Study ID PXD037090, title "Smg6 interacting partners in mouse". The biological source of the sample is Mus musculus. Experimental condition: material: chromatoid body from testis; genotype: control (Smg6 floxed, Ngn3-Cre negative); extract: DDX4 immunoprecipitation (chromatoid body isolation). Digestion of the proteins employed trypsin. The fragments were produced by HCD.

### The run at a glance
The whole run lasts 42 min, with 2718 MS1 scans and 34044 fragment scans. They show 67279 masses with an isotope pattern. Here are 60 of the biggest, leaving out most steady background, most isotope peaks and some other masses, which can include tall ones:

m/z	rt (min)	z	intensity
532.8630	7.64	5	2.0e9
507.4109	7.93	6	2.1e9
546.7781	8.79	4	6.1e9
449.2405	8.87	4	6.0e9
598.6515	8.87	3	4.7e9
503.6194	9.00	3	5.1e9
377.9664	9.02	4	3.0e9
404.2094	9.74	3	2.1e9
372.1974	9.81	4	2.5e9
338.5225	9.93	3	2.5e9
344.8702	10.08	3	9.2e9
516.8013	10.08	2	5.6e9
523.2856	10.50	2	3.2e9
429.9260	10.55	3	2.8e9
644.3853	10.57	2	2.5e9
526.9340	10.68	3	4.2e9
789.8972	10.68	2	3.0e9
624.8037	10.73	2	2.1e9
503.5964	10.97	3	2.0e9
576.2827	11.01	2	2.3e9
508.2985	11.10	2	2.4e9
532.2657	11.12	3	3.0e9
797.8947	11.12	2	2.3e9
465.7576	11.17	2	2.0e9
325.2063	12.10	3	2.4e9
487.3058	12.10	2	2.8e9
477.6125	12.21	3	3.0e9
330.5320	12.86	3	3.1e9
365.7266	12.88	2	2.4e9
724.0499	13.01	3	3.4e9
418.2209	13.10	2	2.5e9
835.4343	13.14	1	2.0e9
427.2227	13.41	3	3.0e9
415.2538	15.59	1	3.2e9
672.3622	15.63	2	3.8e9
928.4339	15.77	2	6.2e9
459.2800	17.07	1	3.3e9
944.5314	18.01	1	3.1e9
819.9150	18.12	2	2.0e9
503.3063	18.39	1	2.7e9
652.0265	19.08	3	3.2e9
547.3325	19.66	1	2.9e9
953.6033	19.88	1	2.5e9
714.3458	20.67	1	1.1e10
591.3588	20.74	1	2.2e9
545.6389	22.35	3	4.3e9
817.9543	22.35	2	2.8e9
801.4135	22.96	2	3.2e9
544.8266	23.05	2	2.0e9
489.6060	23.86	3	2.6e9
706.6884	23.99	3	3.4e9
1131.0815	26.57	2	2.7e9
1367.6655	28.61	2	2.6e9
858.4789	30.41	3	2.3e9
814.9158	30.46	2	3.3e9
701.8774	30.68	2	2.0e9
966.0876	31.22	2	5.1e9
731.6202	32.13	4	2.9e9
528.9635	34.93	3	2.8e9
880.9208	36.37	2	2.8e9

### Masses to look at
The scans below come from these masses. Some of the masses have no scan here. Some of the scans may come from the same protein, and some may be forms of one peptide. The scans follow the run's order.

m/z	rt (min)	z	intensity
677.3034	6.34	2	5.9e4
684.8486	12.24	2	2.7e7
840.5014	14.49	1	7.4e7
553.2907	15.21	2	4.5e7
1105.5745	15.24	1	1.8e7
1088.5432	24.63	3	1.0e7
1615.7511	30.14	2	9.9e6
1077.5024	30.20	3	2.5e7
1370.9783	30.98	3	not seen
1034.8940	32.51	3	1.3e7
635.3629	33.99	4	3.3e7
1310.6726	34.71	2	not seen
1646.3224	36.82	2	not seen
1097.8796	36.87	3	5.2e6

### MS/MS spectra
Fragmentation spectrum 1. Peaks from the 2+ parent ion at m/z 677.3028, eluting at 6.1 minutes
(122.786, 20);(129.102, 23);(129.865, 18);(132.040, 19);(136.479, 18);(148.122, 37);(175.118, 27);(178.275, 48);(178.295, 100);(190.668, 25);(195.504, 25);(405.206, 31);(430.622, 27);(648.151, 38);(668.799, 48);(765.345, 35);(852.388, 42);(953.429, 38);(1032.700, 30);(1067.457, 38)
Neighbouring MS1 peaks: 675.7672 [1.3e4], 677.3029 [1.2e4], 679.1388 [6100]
ID: ASQNTSSSNNSTR
Chance of being right: 90%
Peak identities: 668.799 -> precursor-NH3²⁺, 852.388 -> y8, 953.429 -> y9, 1067.457 -> y10, 765.345 -> y7, 175.118 -> y1

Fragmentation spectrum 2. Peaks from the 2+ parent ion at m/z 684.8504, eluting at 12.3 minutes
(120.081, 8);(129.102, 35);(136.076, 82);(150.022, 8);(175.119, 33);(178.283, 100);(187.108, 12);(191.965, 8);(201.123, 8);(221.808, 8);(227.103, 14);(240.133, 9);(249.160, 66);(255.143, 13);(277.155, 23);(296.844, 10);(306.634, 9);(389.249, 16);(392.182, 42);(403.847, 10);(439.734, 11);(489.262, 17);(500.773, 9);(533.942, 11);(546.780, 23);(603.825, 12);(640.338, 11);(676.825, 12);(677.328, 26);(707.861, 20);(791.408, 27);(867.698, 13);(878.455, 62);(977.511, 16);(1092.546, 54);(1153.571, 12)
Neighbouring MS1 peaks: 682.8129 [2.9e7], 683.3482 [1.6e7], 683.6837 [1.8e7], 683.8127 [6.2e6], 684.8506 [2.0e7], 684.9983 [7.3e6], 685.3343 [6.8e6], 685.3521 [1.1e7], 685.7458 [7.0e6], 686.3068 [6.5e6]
ID: YLDVSC(cam)NKITR
Chance of being right: 99%
Peak identities: 136.076 -> imm(Y), 249.160 -> a2, 878.455 -> y7, 1092.546 -> y9, 392.182 -> b3, 175.119 -> y1, 791.408 -> y6, 277.155 -> b2, 546.780 -> y9²⁺, 489.262 -> y8²⁺, 977.511 -> y8, 389.249 -> y3, 187.108 -> internal VS, 439.734 -> y7²⁺

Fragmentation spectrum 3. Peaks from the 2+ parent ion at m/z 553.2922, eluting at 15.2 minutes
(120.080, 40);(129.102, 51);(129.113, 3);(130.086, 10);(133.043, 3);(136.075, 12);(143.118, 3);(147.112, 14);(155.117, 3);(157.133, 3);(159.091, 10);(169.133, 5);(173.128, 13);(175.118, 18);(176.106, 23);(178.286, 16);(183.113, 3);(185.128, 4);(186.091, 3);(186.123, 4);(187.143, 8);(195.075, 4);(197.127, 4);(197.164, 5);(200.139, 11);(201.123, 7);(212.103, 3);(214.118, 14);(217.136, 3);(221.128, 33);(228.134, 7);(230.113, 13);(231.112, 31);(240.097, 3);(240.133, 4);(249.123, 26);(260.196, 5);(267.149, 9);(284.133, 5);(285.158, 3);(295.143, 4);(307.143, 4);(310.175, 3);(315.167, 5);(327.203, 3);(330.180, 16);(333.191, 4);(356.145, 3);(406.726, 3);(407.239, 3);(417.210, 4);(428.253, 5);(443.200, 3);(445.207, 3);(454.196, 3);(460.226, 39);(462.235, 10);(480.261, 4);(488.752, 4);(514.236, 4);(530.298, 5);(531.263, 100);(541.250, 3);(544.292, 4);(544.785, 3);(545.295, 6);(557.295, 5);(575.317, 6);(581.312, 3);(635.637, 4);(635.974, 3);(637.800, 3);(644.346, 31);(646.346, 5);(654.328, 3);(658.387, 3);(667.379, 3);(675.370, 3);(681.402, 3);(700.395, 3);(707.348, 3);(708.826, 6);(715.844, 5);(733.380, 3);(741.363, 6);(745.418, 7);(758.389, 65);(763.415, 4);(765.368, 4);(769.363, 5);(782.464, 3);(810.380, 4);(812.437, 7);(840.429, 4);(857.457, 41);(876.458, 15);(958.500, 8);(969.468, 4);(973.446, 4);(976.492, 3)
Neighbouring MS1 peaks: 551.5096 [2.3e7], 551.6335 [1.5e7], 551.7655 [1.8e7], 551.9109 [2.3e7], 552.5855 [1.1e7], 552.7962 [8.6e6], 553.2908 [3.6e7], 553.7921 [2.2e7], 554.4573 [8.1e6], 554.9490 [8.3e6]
ID: FTVNIAGNNR
Chance of being right: 99%
Peak identities: 531.263 -> y5, 758.389 -> y7, 857.457 -> y8, 120.080 -> imm(F), 460.226 -> y4, 221.128 -> a2, 644.346 -> y6, 231.112 -> b2-H2O, 249.123 -> b2, 175.118 -> y1, 330.180 -> b3-H2O, 214.118 -> internal VN, 173.128 -> internal TV-CO, 200.139 -> internal NI-CO, 462.235 -> b4, 958.500 -> y9, 228.134 -> internal NI, 201.123 -> internal TV, 741.363 -> y7-NH3, 575.317 -> b5, 315.167 -> internal TVN, 428.253 -> internal TVNI, 186.123 -> internal VN-CO, 514.236 -> y5-NH3, 840.429 -> y8-NH3, 185.128 -> internal IA, 327.203 -> internal VNI, 129.113 -> imm(R), 157.133 -> internal IA-CO, 183.113 -> internal TV-H2O, 445.207 -> b4-NH3, 443.200 -> y4-NH3

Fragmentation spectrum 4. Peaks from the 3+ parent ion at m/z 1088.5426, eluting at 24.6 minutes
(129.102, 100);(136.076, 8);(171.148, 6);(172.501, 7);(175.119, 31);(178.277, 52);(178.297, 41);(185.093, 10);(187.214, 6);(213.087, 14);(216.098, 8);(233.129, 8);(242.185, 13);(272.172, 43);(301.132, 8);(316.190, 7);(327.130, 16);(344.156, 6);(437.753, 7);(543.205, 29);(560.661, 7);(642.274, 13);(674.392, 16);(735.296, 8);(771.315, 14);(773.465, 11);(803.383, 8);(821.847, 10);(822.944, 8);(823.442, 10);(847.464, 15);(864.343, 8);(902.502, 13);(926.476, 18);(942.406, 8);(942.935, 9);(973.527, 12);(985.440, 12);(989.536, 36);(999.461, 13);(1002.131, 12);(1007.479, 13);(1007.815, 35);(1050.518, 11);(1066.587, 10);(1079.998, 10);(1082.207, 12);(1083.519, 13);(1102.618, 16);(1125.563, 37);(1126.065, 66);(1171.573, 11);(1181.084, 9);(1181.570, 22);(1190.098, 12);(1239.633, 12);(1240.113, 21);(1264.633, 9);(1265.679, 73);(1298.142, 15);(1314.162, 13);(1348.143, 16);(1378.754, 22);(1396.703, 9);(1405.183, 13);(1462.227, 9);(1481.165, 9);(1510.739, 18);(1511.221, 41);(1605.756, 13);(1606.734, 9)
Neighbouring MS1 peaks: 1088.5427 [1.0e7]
ID: LKPDN(deam)TDVEPYMVDEHIYLSEVSNGLKR selected as M+1
Chance of being right: 60%
Next best: LKPDNTDVEPYMVDEHIYLSEVSNGLKR selected as M+2, 30%
Either deamidation, or the instrument picked a heavier isotope.
Peak identities (first sequence): 1265.679 -> y11, 1126.065 -> y19²⁺ 13C, 1511.221 -> y26²⁺, 1125.563 -> y19²⁺, 989.536 -> y9, 1007.815 -> y26³⁺, 175.119 -> y1, 1181.570 -> y20-NH3²⁺, 1378.754 -> y12, 1102.618 -> y10, 674.392 -> y6, 242.185 -> b2, 999.461 -> b17²⁺, 1405.183 -> y24²⁺, 902.502 -> y8, 1239.633 -> y21²⁺, 1190.098 -> y20²⁺, 1082.207 -> precursor-H2O³⁺, 773.465 -> y7, 823.442 -> y14²⁺ 13C, 942.935 -> b16²⁺, 1181.084 -> y20-H2O²⁺, 822.944 -> y14²⁺, 136.076 -> imm(Y), 735.296 -> internal PYMVDE

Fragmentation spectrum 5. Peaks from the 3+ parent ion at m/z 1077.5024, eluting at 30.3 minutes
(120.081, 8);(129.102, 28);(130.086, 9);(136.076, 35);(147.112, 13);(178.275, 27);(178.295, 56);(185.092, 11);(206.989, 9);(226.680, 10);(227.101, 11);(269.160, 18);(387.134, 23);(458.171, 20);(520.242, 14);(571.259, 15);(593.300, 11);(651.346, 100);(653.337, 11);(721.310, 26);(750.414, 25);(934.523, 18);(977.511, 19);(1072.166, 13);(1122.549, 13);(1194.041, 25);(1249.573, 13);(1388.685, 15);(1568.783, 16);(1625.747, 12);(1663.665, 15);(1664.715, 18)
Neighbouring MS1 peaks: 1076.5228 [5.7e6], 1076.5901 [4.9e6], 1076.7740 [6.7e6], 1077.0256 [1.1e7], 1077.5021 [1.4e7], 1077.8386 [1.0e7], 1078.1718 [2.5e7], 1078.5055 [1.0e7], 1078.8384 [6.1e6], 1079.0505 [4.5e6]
ID: HYYWAPTYGETYMPSSSAGFALVPVGEHL
Chance of being right: 60%
Peak identities: 651.346 -> y6, 136.076 -> imm(Y), 721.310 -> b5, 750.414 -> y7, 934.523 -> y9, 269.160 -> y2, 1663.665 -> b13, 120.081 -> imm(F)

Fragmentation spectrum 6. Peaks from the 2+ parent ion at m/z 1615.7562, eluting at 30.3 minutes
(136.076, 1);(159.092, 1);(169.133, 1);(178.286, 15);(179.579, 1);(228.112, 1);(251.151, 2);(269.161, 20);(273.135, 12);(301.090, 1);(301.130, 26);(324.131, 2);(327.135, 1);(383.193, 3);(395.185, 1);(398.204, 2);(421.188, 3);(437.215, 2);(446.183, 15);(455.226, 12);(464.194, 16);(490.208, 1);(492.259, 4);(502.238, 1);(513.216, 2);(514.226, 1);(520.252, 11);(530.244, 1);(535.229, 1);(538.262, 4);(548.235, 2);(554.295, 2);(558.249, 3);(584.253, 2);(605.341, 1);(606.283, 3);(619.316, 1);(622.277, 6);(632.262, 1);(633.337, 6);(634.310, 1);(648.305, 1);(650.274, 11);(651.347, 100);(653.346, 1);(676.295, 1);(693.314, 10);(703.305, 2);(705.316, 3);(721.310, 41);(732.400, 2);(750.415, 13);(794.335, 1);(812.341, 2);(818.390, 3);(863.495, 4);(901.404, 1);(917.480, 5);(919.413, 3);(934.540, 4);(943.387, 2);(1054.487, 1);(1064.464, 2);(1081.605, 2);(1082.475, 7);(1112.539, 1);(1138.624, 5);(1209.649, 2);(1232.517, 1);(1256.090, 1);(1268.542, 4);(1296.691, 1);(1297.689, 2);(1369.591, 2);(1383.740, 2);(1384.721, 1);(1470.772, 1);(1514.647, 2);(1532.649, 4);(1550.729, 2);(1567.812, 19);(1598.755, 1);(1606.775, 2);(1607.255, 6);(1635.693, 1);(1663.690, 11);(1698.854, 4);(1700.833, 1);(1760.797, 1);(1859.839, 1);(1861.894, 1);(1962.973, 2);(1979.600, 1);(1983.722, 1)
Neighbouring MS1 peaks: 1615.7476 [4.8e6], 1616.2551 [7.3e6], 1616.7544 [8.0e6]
ID: HYYWAPTYGETYMPSSSAGFALVPVGEHL
Chance of being right: 99%
Peak identities: 651.347 -> y6, 721.310 -> b5, 301.130 -> b2, 269.161 -> y2, 1567.812 -> y16, 464.194 -> b3, 446.183 -> b3-H2O, 750.415 -> y7, 455.226 -> y4, 273.135 -> a2, 1663.690 -> b13, 520.252 -> internal PVGEH, 650.274 -> b4, 693.314 -> a5, 1082.475 -> b8, 622.277 -> a4, 633.337 -> y6-H2O, 1138.624 -> y11, 934.540 -> y9, 1698.854 -> y17, 1268.542 -> b10, 1532.649 -> b12, 863.495 -> y8, 421.188 -> internal YWA, 383.193 -> internal PVGE, 919.413 -> b7, 1369.591 -> b11, 398.204 -> y3, 703.305 -> b5-H2O, 554.295 -> y5, 584.253 -> internal YYWA, 1962.973 -> y19, 324.131 -> internal GEH, 548.235 -> internal PTYGE, 251.151 -> y2-H2O, 1514.647 -> b12-H2O, 1064.464 -> b8-H2O, 437.215 -> y4-H2O, 1081.605 -> y10, 1383.740 -> y14, 1297.689 -> y13 13C, 513.216 -> internal YYW, 732.400 -> y7-H2O, 901.404 -> b7-H2O, 1296.691 -> y13, 1470.772 -> y15, 1054.487 -> a8, 1635.693 -> a13, 136.076 -> imm(Y), 632.262 -> b4-H2O, 327.135 -> internal YY, 159.092 -> imm(W)

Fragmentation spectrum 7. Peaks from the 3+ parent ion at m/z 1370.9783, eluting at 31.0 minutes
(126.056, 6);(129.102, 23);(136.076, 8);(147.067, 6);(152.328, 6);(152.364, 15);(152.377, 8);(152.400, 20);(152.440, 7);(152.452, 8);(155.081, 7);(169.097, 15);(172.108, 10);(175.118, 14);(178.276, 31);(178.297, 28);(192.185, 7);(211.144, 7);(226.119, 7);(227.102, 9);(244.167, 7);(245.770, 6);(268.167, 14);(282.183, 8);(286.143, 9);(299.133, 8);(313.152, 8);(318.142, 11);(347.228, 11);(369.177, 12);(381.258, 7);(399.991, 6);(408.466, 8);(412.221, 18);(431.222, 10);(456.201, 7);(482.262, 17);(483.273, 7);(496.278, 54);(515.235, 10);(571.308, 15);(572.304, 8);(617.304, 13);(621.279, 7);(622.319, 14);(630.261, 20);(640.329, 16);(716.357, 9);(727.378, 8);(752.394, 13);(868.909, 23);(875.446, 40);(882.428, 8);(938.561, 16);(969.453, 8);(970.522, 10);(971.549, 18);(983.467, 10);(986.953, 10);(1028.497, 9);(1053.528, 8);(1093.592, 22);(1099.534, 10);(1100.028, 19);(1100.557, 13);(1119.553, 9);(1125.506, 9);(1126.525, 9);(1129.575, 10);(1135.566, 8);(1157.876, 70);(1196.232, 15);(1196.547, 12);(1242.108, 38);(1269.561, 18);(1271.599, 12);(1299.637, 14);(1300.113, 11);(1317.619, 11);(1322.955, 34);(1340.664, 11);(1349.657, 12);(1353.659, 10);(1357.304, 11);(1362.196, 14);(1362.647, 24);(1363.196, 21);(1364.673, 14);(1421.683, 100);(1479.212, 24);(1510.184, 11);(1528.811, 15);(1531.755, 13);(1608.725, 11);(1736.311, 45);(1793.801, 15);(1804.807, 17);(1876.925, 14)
ID: GSPGLLDPC(cam)EKDPFDTLATMTDQQREDITSSAQFALR
Chance of being right: 90%
Peak identities: 1421.683 -> y25²⁺, 496.278 -> internal PGLLD, 1736.311 -> y30²⁺, 875.446 -> y15²⁺, 1242.108 -> y22²⁺, 1322.955 -> y35³⁺, 1479.212 -> y26²⁺, 1093.592 -> y10, 1100.028 -> y19²⁺ 13C, 412.221 -> b5, 1269.561 -> b12, 640.329 -> b7, 1793.801 -> y31²⁺, 1299.637 -> y23²⁺, 622.319 -> b7-H2O, 175.118 -> y1, 268.167 -> internal PGL, 1364.673 -> y24-NH3²⁺, 983.467 -> y17²⁺, 1099.534 -> y19²⁺, 1126.525 -> y20-NH3²⁺, 299.133 -> b4

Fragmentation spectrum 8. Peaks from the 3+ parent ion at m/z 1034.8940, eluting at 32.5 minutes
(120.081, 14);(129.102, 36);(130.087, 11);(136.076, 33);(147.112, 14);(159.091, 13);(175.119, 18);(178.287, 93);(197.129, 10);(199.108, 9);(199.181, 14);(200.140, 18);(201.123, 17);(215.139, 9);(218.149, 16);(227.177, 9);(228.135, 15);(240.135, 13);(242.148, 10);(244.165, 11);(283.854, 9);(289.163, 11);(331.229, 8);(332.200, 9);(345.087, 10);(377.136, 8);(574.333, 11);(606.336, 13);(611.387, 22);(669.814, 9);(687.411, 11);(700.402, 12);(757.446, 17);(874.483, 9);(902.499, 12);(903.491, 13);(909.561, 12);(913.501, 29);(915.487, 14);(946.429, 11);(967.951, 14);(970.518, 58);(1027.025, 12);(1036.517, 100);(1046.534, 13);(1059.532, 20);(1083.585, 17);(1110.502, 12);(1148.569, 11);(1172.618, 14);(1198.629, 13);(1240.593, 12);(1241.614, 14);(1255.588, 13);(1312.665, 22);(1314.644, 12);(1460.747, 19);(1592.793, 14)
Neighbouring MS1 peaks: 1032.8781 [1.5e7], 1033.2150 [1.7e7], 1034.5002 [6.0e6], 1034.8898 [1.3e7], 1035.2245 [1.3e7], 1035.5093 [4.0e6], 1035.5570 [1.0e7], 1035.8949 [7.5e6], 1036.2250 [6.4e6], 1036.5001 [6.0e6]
ID: LLQKQPSITYLNLMFNDIGPEGGELIAK
Chance of being right: 90%
Peak identities: 970.518 -> y10, 129.102 -> y1-H2O, 136.076 -> imm(Y), 913.501 -> y9, 1312.665 -> y13, 611.387 -> b5, 200.140 -> y2-H2O, 1083.585 -> y11, 201.123 -> y2-NH3, 218.149 -> y2, 199.181 -> a2, 120.081 -> imm(F), 147.112 -> y1, 1198.629 -> y12, 700.402 -> b12²⁺, 687.411 -> y7, 130.087 -> y1-NH3, 227.177 -> b2, 331.229 -> y3

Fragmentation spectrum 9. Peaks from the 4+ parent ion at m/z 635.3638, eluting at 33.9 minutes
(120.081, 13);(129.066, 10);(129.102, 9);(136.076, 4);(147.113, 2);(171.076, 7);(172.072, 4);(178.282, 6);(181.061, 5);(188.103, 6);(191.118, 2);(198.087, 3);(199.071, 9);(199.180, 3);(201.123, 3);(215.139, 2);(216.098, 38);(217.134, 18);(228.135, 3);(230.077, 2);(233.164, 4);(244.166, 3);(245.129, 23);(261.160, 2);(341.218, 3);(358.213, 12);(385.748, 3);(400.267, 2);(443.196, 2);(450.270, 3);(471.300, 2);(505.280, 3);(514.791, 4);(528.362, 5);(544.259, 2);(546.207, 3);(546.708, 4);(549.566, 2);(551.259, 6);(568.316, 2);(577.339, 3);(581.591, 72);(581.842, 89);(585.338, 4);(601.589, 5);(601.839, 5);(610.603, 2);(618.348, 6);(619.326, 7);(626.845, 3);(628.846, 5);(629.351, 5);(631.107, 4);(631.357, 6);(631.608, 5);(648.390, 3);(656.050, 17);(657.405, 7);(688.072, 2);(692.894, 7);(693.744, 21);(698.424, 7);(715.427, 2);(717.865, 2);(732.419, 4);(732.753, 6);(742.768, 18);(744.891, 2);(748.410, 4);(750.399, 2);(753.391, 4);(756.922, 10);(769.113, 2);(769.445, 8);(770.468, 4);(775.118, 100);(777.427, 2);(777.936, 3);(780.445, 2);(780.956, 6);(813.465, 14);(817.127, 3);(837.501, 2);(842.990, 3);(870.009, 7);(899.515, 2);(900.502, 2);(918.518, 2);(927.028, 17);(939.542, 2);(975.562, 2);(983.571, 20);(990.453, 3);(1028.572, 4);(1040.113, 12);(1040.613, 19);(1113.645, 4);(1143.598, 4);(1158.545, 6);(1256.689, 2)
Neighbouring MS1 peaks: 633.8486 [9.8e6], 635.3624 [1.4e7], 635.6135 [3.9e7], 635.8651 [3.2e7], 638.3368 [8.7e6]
ID: TNPFILNILQKLDEEIEKRPK
Chance of being right: 99%
Peak identities: 775.118 -> y19³⁺, 581.842 -> y19⁴⁺ 13C, 581.591 -> y19⁴⁺, 216.098 -> b2, 245.129 -> internal PF, 693.744 -> y17³⁺, 983.571 -> y16²⁺, 1040.613 -> y17²⁺ 13C, 217.134 -> internal PF-CO, 742.768 -> y18³⁺, 927.028 -> y15²⁺, 656.050 -> y16³⁺, 813.465 -> y13²⁺, 120.081 -> imm(F), 1040.113 -> y17²⁺, 358.213 -> internal PFI, 756.922 -> y12²⁺, 199.071 -> b2-NH3, 129.102 -> y1-H2O, 870.009 -> y14²⁺, 692.894 -> y11²⁺, 657.405 -> y5, 698.424 -> b12²⁺, 188.103 -> a2, 631.357 -> precursor-NH3⁴⁺ 13C, 528.362 -> y4, 629.351 -> y10²⁺ 13C, 628.846 -> y10²⁺, 631.608 -> precursor-NH3⁴⁺ 13C2, 631.107 -> precursor-NH3⁴⁺, 585.338 -> internal PFILN, 1113.645 -> y18²⁺, 748.410 -> y12-NH3²⁺, 514.791 -> y8²⁺, 1143.598 -> y9, 233.164 -> internal FI-CO, 1028.572 -> y8, 341.218 -> internal ILN, 244.166 -> y2, 228.135 -> internal LN, 450.270 -> y7²⁺, 385.748 -> y6²⁺, 198.087 -> b2-H2O, 261.160 -> internal FI, 471.300 -> internal PFIL, 1256.689 -> y10, 400.267 -> y3, 918.518 -> y15-NH3²⁺, 443.196 -> b4-NH3, 147.113 -> y1

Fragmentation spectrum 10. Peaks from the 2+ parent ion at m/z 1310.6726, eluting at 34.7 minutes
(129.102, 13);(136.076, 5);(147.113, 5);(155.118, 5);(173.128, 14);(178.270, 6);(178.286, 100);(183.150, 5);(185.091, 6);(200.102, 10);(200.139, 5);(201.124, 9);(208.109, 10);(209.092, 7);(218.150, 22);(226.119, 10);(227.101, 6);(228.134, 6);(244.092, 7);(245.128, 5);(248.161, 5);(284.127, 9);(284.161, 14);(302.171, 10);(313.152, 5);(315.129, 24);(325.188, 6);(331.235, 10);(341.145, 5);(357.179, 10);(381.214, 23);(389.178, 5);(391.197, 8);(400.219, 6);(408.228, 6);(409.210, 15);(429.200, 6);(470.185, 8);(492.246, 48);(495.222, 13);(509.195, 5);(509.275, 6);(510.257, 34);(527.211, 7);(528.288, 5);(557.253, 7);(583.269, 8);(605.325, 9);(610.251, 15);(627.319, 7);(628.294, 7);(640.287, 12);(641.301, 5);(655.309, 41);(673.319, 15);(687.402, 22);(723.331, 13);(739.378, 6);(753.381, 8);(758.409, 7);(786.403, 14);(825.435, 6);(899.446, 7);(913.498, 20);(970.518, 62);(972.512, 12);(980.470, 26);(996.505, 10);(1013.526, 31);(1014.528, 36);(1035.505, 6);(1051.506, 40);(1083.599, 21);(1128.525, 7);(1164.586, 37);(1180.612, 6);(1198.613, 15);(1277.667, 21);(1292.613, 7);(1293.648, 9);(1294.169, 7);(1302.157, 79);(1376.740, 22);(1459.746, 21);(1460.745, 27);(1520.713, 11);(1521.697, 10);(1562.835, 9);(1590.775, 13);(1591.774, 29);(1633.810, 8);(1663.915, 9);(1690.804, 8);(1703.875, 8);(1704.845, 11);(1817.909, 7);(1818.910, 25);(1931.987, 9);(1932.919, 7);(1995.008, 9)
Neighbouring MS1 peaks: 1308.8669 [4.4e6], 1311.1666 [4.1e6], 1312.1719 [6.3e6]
Against scan 8, this peptide measures about 482.33 Da lighter. Recurring here: that scan's y1, y2, y3, y7, y9, y10, y11 and y12.
ID: QPSITYLNLMFNDIGPEGGELIAK
Chance of being right: 99%
Peak identities: 1302.157 -> precursor-NH3²⁺, 970.518 -> y10, 492.246 -> internal TYLN, 1014.528 -> b9-NH3 13C, 510.257 -> b5-NH3, 1013.526 -> b9-NH3, 1460.745 -> y14 13C, 687.402 -> y7, 218.150 -> y2, 1459.746 -> y14, 1083.599 -> y11, 913.498 -> y9, 1198.613 -> y12, 673.319 -> b6-NH3, 409.210 -> b4-NH3, 284.161 -> internal SIT-H2O, 786.403 -> b7-NH3, 129.102 -> y1-H2O, 1590.775 -> y15, 1520.713 -> b13-NH3, 226.119 -> b2, 208.109 -> b2-H2O, 302.171 -> internal SIT, 331.235 -> y3, 357.179 -> internal GGEL, 201.124 -> y2-NH3, 1633.810 -> b14-NH3, 391.197 -> internal YLN, 470.185 -> internal PEGGE, 583.269 -> internal PEGGEL, 1703.875 -> y16, 1690.804 -> b15-NH3, 209.092 -> b2-NH3, 1817.909 -> y17, 899.446 -> b8-H2O, 244.092 -> internal EGG, 1180.612 -> y12-H2O, 408.228 -> b4-H2O, 509.275 -> b5-H2O, 313.152 -> b3, 147.113 -> y1, 341.145 -> internal GPEG, 200.139 -> y2-H2O, 136.076 -> imm(Y)

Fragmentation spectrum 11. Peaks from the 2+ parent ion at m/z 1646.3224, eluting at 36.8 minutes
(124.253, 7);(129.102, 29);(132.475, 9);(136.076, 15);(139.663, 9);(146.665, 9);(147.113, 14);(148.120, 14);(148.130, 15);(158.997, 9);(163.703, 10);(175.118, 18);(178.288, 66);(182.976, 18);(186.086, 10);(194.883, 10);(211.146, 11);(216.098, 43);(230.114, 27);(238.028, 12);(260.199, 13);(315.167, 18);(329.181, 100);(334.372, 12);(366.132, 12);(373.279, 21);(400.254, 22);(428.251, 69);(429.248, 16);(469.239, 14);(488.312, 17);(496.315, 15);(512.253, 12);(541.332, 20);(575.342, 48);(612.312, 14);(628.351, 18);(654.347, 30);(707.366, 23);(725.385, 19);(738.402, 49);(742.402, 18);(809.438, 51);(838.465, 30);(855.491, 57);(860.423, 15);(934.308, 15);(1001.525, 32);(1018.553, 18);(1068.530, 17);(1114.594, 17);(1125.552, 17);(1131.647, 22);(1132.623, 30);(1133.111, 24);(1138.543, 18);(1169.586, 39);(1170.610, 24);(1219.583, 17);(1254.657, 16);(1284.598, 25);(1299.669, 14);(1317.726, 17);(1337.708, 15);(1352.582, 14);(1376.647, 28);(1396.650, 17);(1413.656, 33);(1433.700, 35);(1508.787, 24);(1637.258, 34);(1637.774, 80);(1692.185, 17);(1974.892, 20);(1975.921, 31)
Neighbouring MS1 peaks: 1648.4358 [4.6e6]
ID: TNLVLSNIYIWGNKFDEDTC(cam)VAYSDLIK
Chance of being right: 99%
Peak identities: 329.181 -> b3, 1637.774 -> precursor-NH3²⁺, 428.251 -> b4, 855.491 -> b8, 809.438 -> y7, 738.402 -> y6, 575.342 -> y5, 216.098 -> b2, 1169.586 -> y10, 1413.656 -> y12, 1001.525 -> b9-NH3, 838.465 -> b8-NH3, 129.102 -> y1-H2O, 1284.598 -> y11, 1131.647 -> b10, 400.254 -> a4, 373.279 -> y3, 1974.892 -> y17, 541.332 -> b5, 725.385 -> b7-NH3, 315.167 -> internal LSN, 1018.553 -> b9, 742.402 -> b7, 1068.530 -> y9, 1396.650 -> y12-NH3, 488.312 -> y4, 1317.726 -> b11, 1114.594 -> b10-NH3, 136.076 -> imm(Y), 147.113 -> y1, 260.199 -> y2, 366.132 -> internal YSD

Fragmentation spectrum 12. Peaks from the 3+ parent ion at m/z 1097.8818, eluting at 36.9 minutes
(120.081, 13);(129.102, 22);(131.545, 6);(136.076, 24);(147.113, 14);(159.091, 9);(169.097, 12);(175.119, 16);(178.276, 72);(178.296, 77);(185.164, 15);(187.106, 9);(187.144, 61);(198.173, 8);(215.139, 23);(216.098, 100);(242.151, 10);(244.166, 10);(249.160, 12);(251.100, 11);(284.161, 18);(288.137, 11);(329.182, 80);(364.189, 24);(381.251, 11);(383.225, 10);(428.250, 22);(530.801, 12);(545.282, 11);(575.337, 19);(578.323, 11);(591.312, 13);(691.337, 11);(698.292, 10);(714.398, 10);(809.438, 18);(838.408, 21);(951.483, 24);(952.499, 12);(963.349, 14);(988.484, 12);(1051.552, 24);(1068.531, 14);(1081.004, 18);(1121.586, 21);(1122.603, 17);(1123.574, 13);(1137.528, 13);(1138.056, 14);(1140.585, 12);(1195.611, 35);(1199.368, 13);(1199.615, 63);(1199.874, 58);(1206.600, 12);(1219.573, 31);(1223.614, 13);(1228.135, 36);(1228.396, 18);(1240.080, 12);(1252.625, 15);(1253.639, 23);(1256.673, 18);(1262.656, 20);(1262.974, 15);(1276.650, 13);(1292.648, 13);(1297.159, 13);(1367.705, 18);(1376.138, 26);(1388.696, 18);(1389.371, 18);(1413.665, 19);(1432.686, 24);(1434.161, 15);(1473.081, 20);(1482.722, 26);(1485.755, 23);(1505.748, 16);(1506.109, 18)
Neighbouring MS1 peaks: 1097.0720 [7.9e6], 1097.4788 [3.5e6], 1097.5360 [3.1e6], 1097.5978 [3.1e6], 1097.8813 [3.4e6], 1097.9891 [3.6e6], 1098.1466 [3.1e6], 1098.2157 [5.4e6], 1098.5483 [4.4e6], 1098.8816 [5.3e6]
Same neutral mass as scan 11, in a different charge state and at about the same time. Recurring here: scan 11's b2, b3, b4, y1, y5, y7, y9 and y12.
ID: TNLVLSNIYIWGNKFDEDTC(cam)VAYSDLIK
Chance of being right: 90%
Peak identities: 216.098 -> b2, 329.182 -> b3, 187.144 -> y3²⁺, 1376.138 -> y23²⁺, 136.076 -> imm(Y), 1432.686 -> y24²⁺, 129.102 -> y1-H2O, 428.250 -> b4, 575.337 -> y5, 1413.665 -> y12, 1081.004 -> y18²⁺, 809.438 -> y7, 147.113 -> y1, 1068.531 -> y9, 1137.528 -> y19²⁺, 120.081 -> imm(F), 988.484 -> y25³⁺, 159.091 -> imm(W)

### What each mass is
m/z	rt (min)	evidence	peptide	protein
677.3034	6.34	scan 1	ASQNTSSSNNSTR	Zfr
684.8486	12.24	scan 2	YLDVSC(cam)NKITR	Lrrc34
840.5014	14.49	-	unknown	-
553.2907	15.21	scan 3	FTVNIAGNNR	Lrrc34
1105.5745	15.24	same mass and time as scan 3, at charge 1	FTVNIAGNNR	Lrrc34
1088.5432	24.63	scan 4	LKPDN(deam)TDVEPYMVDEHIYLSEVSNGLKR selected as M+1 (uncertain)	Lrrc34
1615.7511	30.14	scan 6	HYYWAPTYGETYMPSSSAGFALVPVGEHL	Lrrc34
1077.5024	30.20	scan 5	HYYWAPTYGETYMPSSSAGFALVPVGEHL (uncertain)	Lrrc34, if the peptide is right
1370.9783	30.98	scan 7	GSPGLLDPC(cam)EKDPFDTLATMTDQQREDITSSAQFALR	Zfr
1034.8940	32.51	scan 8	LLQKQPSITYLNLMFNDIGPEGGELIAK	Lrrc34
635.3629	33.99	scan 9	TNPFILNILQKLDEEIEKRPK	Lrrc34
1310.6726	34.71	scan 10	QPSITYLNLMFNDIGPEGGELIAK	Lrrc34
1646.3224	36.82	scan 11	TNLVLSNIYIWGNKFDEDTC(cam)VAYSDLIK	Lrrc34
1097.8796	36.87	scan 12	TNLVLSNIYIWGNKFDEDTC(cam)VAYSDLIK	Lrrc34

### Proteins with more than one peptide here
- Scans 1 and 7: 2 peptides of Zinc finger RNA-binding protein (Zfr, O88532). These scans cover residues 364-376 and 983-1019 of its 1074 residues.
- Scans 2, 3, 4, 6, 8, 9, 10, 11 and 12: 8 peptides of Leucine-rich repeat-containing protein 34 (Lrrc34, Q9DAM1). These scans cover residues 19-39, 42-51, 97-124, 249-259, 328-355 and 359-415 of its 415 residues. Scan 5 may belong here too.